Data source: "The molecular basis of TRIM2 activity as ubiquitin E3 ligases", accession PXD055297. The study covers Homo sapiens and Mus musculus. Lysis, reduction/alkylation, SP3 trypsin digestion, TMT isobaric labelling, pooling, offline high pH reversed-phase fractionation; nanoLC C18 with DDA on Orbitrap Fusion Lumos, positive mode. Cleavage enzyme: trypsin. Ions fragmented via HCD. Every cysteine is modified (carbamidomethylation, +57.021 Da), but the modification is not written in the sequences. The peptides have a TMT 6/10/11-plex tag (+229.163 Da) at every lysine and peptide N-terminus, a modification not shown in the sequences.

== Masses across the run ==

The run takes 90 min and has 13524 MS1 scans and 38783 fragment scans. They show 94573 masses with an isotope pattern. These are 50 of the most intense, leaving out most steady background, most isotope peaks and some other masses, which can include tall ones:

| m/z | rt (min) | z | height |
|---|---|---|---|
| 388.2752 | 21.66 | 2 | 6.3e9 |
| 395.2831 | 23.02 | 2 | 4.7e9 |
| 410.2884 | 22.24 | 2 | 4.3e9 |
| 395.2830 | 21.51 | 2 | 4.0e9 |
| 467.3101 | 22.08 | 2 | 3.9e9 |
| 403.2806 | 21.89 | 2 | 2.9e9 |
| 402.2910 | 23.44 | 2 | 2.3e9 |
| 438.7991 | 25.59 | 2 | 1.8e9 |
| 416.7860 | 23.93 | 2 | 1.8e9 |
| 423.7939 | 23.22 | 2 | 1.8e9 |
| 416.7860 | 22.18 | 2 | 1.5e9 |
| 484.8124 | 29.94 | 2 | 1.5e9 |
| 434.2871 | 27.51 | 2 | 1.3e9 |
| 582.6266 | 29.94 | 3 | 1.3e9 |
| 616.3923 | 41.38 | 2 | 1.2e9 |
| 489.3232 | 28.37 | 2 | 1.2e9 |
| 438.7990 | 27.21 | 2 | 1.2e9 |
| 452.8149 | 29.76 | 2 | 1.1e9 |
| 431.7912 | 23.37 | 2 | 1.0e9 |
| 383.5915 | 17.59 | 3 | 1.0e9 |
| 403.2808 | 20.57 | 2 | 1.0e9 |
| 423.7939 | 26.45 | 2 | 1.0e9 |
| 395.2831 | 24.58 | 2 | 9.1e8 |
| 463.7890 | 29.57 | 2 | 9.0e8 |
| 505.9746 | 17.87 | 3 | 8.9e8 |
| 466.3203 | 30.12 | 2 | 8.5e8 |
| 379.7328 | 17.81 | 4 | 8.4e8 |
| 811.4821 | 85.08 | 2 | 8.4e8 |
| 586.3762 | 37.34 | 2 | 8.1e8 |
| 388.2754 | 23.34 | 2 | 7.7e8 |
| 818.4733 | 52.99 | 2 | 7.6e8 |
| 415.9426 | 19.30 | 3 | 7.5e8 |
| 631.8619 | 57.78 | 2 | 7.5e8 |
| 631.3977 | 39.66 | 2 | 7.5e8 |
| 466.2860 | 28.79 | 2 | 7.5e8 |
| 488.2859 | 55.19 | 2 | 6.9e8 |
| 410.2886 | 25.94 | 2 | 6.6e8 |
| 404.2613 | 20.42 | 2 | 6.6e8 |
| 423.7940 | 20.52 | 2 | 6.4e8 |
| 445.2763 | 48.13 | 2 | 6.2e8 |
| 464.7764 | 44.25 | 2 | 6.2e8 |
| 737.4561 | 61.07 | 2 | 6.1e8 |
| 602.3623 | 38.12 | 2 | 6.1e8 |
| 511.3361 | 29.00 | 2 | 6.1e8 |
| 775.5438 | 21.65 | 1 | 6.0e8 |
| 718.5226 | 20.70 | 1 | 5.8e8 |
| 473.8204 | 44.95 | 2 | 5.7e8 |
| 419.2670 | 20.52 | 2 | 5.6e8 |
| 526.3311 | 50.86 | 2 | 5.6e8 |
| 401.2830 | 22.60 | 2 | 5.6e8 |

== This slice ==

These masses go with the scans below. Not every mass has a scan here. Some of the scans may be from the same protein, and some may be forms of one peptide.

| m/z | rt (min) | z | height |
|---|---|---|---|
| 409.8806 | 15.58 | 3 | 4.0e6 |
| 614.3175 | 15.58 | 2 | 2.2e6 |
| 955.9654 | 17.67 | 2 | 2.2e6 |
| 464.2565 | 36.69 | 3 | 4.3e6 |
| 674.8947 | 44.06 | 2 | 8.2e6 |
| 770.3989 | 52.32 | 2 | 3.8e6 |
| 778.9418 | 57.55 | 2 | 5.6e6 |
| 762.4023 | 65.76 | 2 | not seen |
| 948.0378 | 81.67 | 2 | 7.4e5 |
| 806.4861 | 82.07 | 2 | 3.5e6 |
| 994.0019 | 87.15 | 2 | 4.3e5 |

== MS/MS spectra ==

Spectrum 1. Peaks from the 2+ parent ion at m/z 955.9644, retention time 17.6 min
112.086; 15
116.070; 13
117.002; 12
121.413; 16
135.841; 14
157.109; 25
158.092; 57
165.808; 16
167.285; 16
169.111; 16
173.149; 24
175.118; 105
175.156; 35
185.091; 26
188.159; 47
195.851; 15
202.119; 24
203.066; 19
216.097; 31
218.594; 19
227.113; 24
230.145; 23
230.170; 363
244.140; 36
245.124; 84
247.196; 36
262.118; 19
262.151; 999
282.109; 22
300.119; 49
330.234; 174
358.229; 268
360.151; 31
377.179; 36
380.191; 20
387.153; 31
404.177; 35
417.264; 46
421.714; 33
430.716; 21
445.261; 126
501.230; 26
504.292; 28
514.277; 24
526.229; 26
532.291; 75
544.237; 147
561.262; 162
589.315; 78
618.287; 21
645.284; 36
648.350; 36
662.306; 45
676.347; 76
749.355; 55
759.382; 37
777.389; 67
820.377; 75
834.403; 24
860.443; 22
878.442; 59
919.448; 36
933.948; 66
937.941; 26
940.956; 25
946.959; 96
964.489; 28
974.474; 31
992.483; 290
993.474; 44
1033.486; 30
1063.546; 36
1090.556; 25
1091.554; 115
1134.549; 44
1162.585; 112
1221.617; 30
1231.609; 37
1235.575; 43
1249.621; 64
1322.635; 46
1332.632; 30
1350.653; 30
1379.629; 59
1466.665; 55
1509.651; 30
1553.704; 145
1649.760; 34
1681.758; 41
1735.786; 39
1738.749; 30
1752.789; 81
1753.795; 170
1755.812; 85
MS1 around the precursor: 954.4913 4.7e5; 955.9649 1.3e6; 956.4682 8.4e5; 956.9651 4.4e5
Peak annotations: 112.09: Imm-R-NH3 | 157.11: y1-H2O | 158.09: y1-NH3 | 175.12: y1 | 185.09: internal PS | 203.07: internal SD | 216.10: internal TN | 230.17: tag ion | 244.14: y2-H2O | 245.12: y2-NH3 | 262.15: y2 | 282.11: internal PSD-H2O | 300.12: internal PSD | 330.23: a1 | 358.23: b1 | 360.15: y3-NH3 | 377.18: y3 | 387.15: internal PSDS | 404.18: internal STTN | 417.26: a2 | 445.26: b2 | 504.29: a3 | 514.28: b3-H2O | 532.29: b3 | 544.24: y5-NH3 | 561.26: y5 | 589.32: b4 | 618.29: y12 2+ | 645.28: y6-NH3 | 648.35: a5 | 662.31: y6 | 676.35: b5 | 749.36: y7 | 759.38: b6-H2O | 777.39: b6 | 820.38: y8 | 860.44: b7-H2O | 878.44: b7 | 919.45: y9 | 946.96: precursor-H2O 2+ | 964.49: a8 | 974.47: b8-H2O | 992.48: b8 | 1033.49: y10 | 1091.55: b9 | 1134.55: y11 | 1162.59: b10 | 1231.61: b11-H2O | 1235.58: y12 | 1249.62: b11 | 1322.64: y13 | 1350.65: b12 | 1379.63: y14 | 1466.67: y15 | 1553.70: y16 | 1649.76: b15
Proposed peptide: QSSGSTTNVASTPSDSR
Estimated confidence: 0.99

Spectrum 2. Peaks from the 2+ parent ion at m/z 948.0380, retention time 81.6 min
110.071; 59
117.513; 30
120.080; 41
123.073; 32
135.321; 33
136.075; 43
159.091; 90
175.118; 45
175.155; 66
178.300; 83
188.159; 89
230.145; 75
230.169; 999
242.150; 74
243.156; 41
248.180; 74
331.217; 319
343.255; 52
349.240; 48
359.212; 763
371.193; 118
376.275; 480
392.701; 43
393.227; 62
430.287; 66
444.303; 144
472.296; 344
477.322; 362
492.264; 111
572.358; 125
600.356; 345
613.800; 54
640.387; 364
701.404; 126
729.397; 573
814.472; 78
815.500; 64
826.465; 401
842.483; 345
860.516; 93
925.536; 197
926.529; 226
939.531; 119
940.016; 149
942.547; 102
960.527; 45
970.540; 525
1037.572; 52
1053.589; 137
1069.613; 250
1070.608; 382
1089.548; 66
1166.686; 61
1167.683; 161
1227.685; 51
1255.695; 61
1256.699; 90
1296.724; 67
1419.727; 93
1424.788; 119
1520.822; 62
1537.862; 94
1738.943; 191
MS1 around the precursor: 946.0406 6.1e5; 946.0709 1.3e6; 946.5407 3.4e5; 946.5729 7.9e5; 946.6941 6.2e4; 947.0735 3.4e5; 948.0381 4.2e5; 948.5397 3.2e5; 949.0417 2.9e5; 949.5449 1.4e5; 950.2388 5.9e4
Peak annotations: 136.08: Imm-Y | 159.09: Imm-W | 230.17: tag ion | 242.15: internal IQ | 331.22: a1 | 359.21: b1 | 371.19: internal IQE | 376.28: y1 | 444.30: a2 | 472.30: b2 | 477.32: y2 | 572.36: a3 | 600.36: b3 | 640.39: y3 | 701.40: a4 | 729.40: b4 | 826.47: y4 | 842.48: b5 | 925.54: y5 | 939.53: precursor-NH3 2+ | 942.55: a6 | 970.54: b6 | 1053.59: y6 | 1069.61: b7 | 1166.69: y7 | 1227.69: a8 | 1255.70: b8 | 1256.70: b8 13C
Proposed peptide: EIQELQVWYTK
Estimated confidence: 0.99

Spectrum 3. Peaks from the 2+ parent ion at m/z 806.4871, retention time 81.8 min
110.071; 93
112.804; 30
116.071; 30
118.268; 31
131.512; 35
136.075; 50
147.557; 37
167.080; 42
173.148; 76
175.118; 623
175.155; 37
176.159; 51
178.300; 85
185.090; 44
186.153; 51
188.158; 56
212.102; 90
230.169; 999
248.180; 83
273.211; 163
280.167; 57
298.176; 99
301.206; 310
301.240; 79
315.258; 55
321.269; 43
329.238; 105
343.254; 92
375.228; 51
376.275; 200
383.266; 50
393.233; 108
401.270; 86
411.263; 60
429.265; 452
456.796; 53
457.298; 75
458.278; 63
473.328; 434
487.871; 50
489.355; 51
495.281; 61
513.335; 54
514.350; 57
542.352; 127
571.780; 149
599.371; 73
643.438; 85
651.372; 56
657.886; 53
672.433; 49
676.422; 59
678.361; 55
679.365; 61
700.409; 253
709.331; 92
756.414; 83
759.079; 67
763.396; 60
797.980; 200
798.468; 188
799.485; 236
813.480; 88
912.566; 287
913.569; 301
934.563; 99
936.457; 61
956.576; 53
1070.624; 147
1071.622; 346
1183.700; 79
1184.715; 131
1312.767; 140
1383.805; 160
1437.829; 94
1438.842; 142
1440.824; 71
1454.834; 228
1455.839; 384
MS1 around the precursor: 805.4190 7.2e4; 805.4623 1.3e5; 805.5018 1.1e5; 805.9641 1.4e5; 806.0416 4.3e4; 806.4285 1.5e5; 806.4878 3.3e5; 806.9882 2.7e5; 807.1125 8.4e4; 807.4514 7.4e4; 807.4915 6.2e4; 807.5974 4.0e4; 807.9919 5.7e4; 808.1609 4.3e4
Peak annotations: 175.12: y1 | 230.17: tag ion | 273.21: a1 | 280.17: internal LPS-H2O | 298.18: internal LPS | 301.21: b1 | 401.27: a2 | 429.27: b2 | 514.35: a3 | 542.35: b3 | 599.37: b4 | 700.41: b5 | 799.49: b6 | 813.48: y7 | 912.57: b7 | 913.57: b7 13C | 1070.62: y10 | 1183.70: y11
Proposed peptide: AQIGTVLPSLIDR
Estimated confidence: 0.99

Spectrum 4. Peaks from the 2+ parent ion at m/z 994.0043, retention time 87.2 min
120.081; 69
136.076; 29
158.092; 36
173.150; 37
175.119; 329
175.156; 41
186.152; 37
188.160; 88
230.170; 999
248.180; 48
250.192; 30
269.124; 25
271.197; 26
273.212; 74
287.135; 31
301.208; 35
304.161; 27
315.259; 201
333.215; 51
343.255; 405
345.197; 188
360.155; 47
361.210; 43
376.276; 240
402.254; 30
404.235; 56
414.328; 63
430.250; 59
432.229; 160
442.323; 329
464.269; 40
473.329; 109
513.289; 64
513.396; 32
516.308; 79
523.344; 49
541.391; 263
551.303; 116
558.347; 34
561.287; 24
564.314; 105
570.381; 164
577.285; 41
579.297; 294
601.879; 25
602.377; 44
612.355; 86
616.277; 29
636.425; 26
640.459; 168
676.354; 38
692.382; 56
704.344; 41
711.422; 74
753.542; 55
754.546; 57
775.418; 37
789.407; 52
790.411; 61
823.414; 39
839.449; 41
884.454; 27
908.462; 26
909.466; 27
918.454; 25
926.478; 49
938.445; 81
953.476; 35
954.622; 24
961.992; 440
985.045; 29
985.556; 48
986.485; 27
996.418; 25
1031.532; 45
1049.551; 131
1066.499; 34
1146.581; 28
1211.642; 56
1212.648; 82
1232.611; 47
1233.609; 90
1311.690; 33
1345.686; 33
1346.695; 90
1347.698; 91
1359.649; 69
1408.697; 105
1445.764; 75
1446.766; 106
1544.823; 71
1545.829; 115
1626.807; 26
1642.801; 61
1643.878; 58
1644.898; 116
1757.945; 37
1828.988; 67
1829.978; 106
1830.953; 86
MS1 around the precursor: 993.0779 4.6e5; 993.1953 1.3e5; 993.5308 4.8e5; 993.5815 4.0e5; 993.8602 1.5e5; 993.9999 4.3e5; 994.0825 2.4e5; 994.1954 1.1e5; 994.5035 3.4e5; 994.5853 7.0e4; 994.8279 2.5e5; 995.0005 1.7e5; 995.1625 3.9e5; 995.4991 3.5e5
Peak annotations: 120.08: Imm-F | 158.09: y1-NH3 | 175.12: y1 | 230.17: tag ion | 345.20: b1 | 360.16: internal PFD | 404.24: a2 | 432.23: b2 | 551.30: a3 | 561.29: b3-H2O | 579.30: b3 | 676.35: b4 | 823.41: b5 | 938.45: b6 | 1049.55: y8 | 1066.50: b7 | 1146.58: y9-H2O | 1408.70: y11 | 1642.80: y13
Proposed peptide: DSFPFDQQFNILMR
Estimated confidence: 0.99
Probable co-eluting peptide: LVVVISNIESGEVLER (2+), giving 304.16: y2 | 442.32: b2 | 541.39: b3 | 640.46: b4 | 753.54: b5 | 789.41: y7 | 918.45: y8 | 954.62: b7 | 1031.53: y9 | 1232.61: y11 | 1345.69: y12

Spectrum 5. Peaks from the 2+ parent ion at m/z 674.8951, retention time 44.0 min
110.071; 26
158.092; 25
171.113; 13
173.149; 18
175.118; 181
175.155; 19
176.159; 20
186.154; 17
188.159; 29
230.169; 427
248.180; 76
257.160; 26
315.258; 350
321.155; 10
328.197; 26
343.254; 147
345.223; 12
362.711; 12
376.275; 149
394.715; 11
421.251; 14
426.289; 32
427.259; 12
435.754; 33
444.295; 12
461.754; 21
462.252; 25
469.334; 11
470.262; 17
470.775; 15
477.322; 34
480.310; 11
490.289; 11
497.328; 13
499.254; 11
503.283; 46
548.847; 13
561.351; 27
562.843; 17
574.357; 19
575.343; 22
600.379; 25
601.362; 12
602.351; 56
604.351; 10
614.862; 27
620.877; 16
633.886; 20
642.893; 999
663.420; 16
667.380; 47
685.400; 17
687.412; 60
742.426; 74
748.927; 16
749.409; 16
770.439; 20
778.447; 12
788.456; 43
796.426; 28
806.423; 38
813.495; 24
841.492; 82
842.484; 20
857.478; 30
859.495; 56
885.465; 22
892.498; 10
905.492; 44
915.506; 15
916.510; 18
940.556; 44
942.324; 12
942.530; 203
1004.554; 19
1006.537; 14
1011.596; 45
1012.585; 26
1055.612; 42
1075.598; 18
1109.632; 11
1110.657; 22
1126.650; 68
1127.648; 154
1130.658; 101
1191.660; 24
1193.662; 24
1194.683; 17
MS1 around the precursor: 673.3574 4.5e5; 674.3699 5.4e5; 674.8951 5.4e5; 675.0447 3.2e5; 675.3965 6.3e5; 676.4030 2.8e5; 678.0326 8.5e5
Peak annotations: 158.09: y1-NH3 | 175.12: y1 | 230.17: tag ion | 257.16: y2-NH3 | 315.26: a1 | 328.20: y3-NH3 | 343.25: b1 | 345.22: y3 | 421.25: y9-H2O 2+ | 426.29: b2-CH4SO | 444.30: y4 | 490.29: b2 | 497.33: b3-CH4SO | 600.38: y6 | 642.89: precursor-CH4SO 2+ | 687.41: y7 | 742.43: b6-CH4SO | 749.41: b5 | 788.46: y8 | 806.42: b6 | 841.49: y9-H2O | 859.50: y9 | 905.49: b7 | 940.56: b8-CH4SO | 942.53: y10-CH4SO | 1004.55: b8 | 1006.54: y10 | 1011.60: b9-CH4SO | 1075.60: b9
Proposed peptide: IM[Oxidation]ATSGVVAVR
Estimated confidence: 0.99

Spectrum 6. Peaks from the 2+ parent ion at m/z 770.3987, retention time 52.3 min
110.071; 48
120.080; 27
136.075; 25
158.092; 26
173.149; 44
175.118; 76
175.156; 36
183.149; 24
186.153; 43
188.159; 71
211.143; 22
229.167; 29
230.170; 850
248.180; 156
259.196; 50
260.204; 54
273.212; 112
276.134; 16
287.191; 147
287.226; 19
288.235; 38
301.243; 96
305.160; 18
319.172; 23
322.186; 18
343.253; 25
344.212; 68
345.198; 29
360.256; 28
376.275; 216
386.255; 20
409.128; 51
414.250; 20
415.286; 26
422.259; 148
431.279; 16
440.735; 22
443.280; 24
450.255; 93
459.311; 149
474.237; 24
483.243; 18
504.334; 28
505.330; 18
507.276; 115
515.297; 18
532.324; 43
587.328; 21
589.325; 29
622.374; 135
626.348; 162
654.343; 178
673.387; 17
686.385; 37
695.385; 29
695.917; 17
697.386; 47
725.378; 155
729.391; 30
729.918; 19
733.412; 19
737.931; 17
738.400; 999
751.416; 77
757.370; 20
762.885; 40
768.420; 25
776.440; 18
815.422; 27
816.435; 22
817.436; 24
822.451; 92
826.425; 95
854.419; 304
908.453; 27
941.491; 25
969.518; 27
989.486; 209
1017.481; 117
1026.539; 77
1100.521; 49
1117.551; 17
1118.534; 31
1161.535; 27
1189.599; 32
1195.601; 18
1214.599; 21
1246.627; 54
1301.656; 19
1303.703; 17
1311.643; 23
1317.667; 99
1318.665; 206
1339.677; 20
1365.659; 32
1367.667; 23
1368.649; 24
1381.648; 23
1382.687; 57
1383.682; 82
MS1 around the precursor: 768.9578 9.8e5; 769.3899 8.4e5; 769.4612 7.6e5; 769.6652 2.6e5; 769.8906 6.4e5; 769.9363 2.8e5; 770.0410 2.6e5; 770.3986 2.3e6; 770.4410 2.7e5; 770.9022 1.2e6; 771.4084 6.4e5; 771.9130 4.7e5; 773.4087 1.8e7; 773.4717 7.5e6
Peak annotations: 120.08: Imm-F | 136.08: Imm-Y | 230.17: tag ion | 259.20: a1 | 276.13: internal GFA | 287.19: b1 | 376.28: y1 | 422.26: a2 | 450.26: b2 | 459.31: y2-CH4SO | 507.28: b3 | 622.37: y3-CH4SO | 626.35: a4 | 654.34: b4 | 697.39: a5 | 725.38: b5 | 738.40: precursor-CH4SO 2+ | 751.42: y4-CH4SO | 815.42: y4 | 822.45: y5-CH4SO | 826.43: a6 | 854.42: b6 | 969.52: y6-CH4SO | 989.49: a7 | 1017.48: b7 | 1026.54: y7-CH4SO | 1100.52: b8-CH4SO | 1189.60: y8-CH4SO
Proposed peptide: GYGFAEYM[Oxidation]K
Estimated confidence: 0.99

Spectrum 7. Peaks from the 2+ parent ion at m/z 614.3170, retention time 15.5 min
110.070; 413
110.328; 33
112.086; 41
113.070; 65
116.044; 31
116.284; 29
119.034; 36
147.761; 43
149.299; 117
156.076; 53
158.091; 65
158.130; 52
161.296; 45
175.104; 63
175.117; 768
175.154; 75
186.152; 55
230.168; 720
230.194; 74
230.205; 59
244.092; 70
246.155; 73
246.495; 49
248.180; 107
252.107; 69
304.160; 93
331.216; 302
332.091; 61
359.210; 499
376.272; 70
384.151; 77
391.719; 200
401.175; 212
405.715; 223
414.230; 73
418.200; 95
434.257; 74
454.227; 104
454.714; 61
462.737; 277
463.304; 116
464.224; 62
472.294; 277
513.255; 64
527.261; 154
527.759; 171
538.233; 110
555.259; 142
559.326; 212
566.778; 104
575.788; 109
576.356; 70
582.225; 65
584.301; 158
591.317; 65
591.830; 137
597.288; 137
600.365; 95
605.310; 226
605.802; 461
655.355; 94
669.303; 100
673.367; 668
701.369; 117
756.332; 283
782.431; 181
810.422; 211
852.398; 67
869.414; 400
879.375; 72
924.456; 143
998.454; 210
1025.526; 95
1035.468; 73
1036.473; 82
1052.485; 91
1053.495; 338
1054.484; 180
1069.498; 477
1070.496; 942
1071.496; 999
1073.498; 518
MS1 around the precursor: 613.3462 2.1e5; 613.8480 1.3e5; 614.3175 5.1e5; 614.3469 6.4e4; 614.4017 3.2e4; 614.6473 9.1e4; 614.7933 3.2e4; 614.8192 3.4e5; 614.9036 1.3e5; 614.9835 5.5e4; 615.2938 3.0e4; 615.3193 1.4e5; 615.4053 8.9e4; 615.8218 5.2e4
Peak annotations: 110.07: Imm-H | 112.09: Imm-R-NH3 | 158.09: y1-NH3 | 175.12: y1 | 230.17: tag ion | 244.09: internal NE | 252.11: internal NH | 304.16: y2 | 331.22: a1 | 359.21: b1 | 401.18: y3-NH3 | 405.72: b5 2+ | 418.20: y3 | 454.23: b6-NH3 2+ | 462.74: b6 2+ | 472.29: b2 | 527.26: b7 2+ | 527.76: b7 2+ 13C | 538.23: y4-NH3 | 555.26: y4 | 559.33: b3 | 605.31: precursor-H2O 2+ | 605.80: precursor-NH3 2+ | 655.36: b4-H2O | 669.30: y5 | 673.37: b4 | 756.33: y6 | 782.43: a5 | 810.42: b5 | 852.40: y7-NH3 | 869.41: y7 | 924.46: b6 | 1036.47: b7-NH3 | 1053.50: b7
Proposed peptide: ELSNHNER
Estimated confidence: 0.99

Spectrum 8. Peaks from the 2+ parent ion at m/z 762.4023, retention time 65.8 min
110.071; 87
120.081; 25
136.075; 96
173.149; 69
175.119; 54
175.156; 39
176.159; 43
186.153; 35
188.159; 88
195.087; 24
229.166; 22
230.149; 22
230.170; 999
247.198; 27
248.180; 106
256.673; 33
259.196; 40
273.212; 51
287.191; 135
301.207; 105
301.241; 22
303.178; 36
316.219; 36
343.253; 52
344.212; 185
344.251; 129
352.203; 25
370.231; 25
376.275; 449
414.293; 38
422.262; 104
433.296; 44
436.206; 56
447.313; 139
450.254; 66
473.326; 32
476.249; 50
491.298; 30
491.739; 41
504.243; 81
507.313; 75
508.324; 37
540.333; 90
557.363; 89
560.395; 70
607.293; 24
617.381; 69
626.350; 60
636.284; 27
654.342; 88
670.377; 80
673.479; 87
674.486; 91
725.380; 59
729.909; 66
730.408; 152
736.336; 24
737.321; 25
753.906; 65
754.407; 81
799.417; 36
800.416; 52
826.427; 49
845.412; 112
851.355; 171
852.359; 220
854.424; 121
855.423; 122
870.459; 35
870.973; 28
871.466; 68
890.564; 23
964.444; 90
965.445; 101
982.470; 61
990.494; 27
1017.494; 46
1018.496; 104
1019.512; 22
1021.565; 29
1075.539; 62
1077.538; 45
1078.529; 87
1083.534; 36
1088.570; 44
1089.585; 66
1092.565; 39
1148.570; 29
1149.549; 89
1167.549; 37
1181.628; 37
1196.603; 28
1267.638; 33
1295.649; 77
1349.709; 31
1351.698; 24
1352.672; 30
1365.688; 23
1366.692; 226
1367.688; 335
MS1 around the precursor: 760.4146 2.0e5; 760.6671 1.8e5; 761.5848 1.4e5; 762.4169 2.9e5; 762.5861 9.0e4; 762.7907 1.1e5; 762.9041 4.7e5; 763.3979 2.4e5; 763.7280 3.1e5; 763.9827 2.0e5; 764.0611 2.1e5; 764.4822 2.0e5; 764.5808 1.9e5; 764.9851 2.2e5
Against scan 6, the neutral mass is about 15.99 Da lighter. The peaks in common include scan 6's b1, b2, b4, b5, b6, b7 and y1. Moved by the same mass: that scan's y4 to 799.42.
Peak annotations: 120.08: Imm-F | 136.08: Imm-Y | 230.17: tag ion | 259.20: a1 | 287.19: b1 | 376.28: y1 | 422.26: a2 | 450.25: b2 | 507.31: y2 | 626.35: a4 | 654.34: b4 | 670.38: y3 | 725.38: b5 | 799.42: y4 | 826.43: a6 | 854.42: b6 | 855.42: b6 13C | 870.46: y5 | 1017.49: b7
Proposed peptide: GYGFAEYMK
Estimated confidence: 0.99
Probable co-eluting peptide: NCMTDLLAK (2+), giving 447.31: y2 | 504.24: b2 | 560.40: y3 | 673.48: y4 | 851.36: b5 | 964.44: b6

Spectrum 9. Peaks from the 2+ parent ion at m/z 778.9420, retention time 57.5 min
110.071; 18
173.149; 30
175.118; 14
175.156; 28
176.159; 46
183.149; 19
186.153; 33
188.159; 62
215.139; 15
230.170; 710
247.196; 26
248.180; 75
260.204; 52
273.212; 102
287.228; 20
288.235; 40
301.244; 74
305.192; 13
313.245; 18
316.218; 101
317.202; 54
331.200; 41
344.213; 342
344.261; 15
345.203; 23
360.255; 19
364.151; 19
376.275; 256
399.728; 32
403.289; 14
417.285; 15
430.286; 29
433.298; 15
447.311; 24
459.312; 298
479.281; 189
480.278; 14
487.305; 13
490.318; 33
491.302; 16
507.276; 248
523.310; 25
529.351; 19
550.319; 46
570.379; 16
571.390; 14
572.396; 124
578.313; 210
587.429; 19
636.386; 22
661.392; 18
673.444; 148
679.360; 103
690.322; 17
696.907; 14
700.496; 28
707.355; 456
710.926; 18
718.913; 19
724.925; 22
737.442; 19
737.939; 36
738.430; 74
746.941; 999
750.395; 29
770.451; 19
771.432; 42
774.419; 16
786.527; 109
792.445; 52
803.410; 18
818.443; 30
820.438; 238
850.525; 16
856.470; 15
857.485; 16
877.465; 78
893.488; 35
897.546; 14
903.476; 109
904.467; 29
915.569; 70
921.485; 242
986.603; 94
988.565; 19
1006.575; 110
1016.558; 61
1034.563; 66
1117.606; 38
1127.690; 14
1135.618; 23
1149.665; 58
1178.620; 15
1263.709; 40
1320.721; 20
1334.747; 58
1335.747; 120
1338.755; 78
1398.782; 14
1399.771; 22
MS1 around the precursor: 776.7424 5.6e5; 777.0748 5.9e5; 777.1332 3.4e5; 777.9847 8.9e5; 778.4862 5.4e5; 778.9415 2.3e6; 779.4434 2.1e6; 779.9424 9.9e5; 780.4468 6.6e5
Peak annotations: 230.17: tag ion | 316.22: a1 | 344.21: b1 | 364.15: internal YAE | 376.28: y1 | 459.31: y2-CH4SO | 479.28: a2 | 507.28: b2 | 523.31: y2 | 550.32: a3 | 572.40: y3-CH4SO | 578.31: b3 | 673.44: y4-CH4SO | 679.36: a4 | 690.32: b4-NH3 | 707.36: b4 | 737.44: y4 | 746.94: precursor-CH4SO 2+ | 786.53: y5-CH4SO | 792.45: a5 | 803.41: b5-NH3 | 820.44: b5 | 850.53: y5 | 893.49: a6 | 903.48: b6-H2O | 904.47: b6-NH3 | 915.57: y6-CH4SO | 921.49: b6 | 986.60: y7-CH4SO | 1006.58: a7 | 1016.56: b7-H2O | 1034.56: b7 | 1117.61: b8-CH4SO | 1149.67: y8-CH4SO
Proposed peptide: NYAELTIM[Oxidation]K
Estimated confidence: 0.99

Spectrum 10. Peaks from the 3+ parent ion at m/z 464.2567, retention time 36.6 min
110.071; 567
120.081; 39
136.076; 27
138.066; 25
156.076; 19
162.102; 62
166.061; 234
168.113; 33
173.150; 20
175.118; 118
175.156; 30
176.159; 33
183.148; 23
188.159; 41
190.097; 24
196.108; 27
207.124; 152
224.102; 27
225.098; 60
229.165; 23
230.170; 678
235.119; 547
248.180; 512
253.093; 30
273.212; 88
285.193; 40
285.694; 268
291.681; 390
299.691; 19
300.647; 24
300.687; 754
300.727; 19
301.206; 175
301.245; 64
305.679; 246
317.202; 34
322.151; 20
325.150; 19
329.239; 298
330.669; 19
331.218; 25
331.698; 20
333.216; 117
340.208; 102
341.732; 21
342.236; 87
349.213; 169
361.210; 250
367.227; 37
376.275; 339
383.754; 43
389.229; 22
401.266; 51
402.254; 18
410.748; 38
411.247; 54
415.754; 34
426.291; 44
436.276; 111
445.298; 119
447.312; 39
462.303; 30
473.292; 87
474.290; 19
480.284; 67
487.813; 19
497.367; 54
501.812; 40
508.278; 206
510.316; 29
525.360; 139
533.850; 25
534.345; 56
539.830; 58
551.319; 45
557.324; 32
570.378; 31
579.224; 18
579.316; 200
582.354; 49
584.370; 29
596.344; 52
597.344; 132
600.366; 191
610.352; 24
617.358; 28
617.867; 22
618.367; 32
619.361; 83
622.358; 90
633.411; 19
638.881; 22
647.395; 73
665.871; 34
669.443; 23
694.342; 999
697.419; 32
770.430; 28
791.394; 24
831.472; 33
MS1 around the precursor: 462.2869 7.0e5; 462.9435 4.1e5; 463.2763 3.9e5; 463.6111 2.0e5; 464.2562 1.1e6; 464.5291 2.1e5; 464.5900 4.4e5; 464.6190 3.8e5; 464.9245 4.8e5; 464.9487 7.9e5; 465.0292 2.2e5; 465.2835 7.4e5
Peak annotations: 110.07: Imm-H | 120.08: Imm-F | 207.12: internal PH-CO | 225.10: internal HS | 230.17: tag ion | 235.12: internal PH | 291.68: y3-H2O 2+ | 300.69: y3 2+ | 322.15: internal PHS | 333.22: a1 | 340.21: y4-H2O 2+ | 349.21: y4 2+ | 361.21: b1 | 376.28: y1 | 445.30: y2-H2O | 480.28: a2 | 508.28: b2 | 551.32: a3 | 579.32: b3 | 582.35: y3-H2O | 600.37: y3 | 694.34: b4 | 697.42: y4 | 791.39: b5
Proposed peptide: MFADPHSK
Estimated confidence: 0.98

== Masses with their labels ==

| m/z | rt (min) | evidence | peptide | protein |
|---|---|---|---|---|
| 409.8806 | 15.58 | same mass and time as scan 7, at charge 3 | ELSNHNER | Clasp1 (or a close relative) |
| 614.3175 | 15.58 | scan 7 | ELSNHNER | Clasp1 (or a close relative) |
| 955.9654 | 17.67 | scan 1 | QSSGSTTNVASTPSDSR | a variant or close relative of Clasp1 |
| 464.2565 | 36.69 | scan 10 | MFADPHSK | Clasp1 |
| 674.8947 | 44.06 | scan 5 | IM[Oxidation]ATSGVVAVR | Clasp1 |
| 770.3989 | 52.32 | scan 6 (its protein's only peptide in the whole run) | GYGFAEYM[Oxidation]K | Raver1 (rests on one peptide) |
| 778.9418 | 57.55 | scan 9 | NYAELTIM[Oxidation]K | Clasp1 |
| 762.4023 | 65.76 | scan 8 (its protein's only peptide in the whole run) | GYGFAEYMK | Raver1 (rests on one peptide) |
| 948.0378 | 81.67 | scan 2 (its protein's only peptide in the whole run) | EIQELQVWYTK | Galc (rests on one peptide) |
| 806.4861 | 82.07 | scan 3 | AQIGTVLPSLIDR | Clasp1 |
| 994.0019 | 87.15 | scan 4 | DSFPFDQQFNILMR | Clasp1 |

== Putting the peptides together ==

- Scans 1, 3, 4, 5, 7, 9 and 10: 7 peptides of CLIP-associating protein 1 (Clasp1, Q80TV8) or of its close relatives.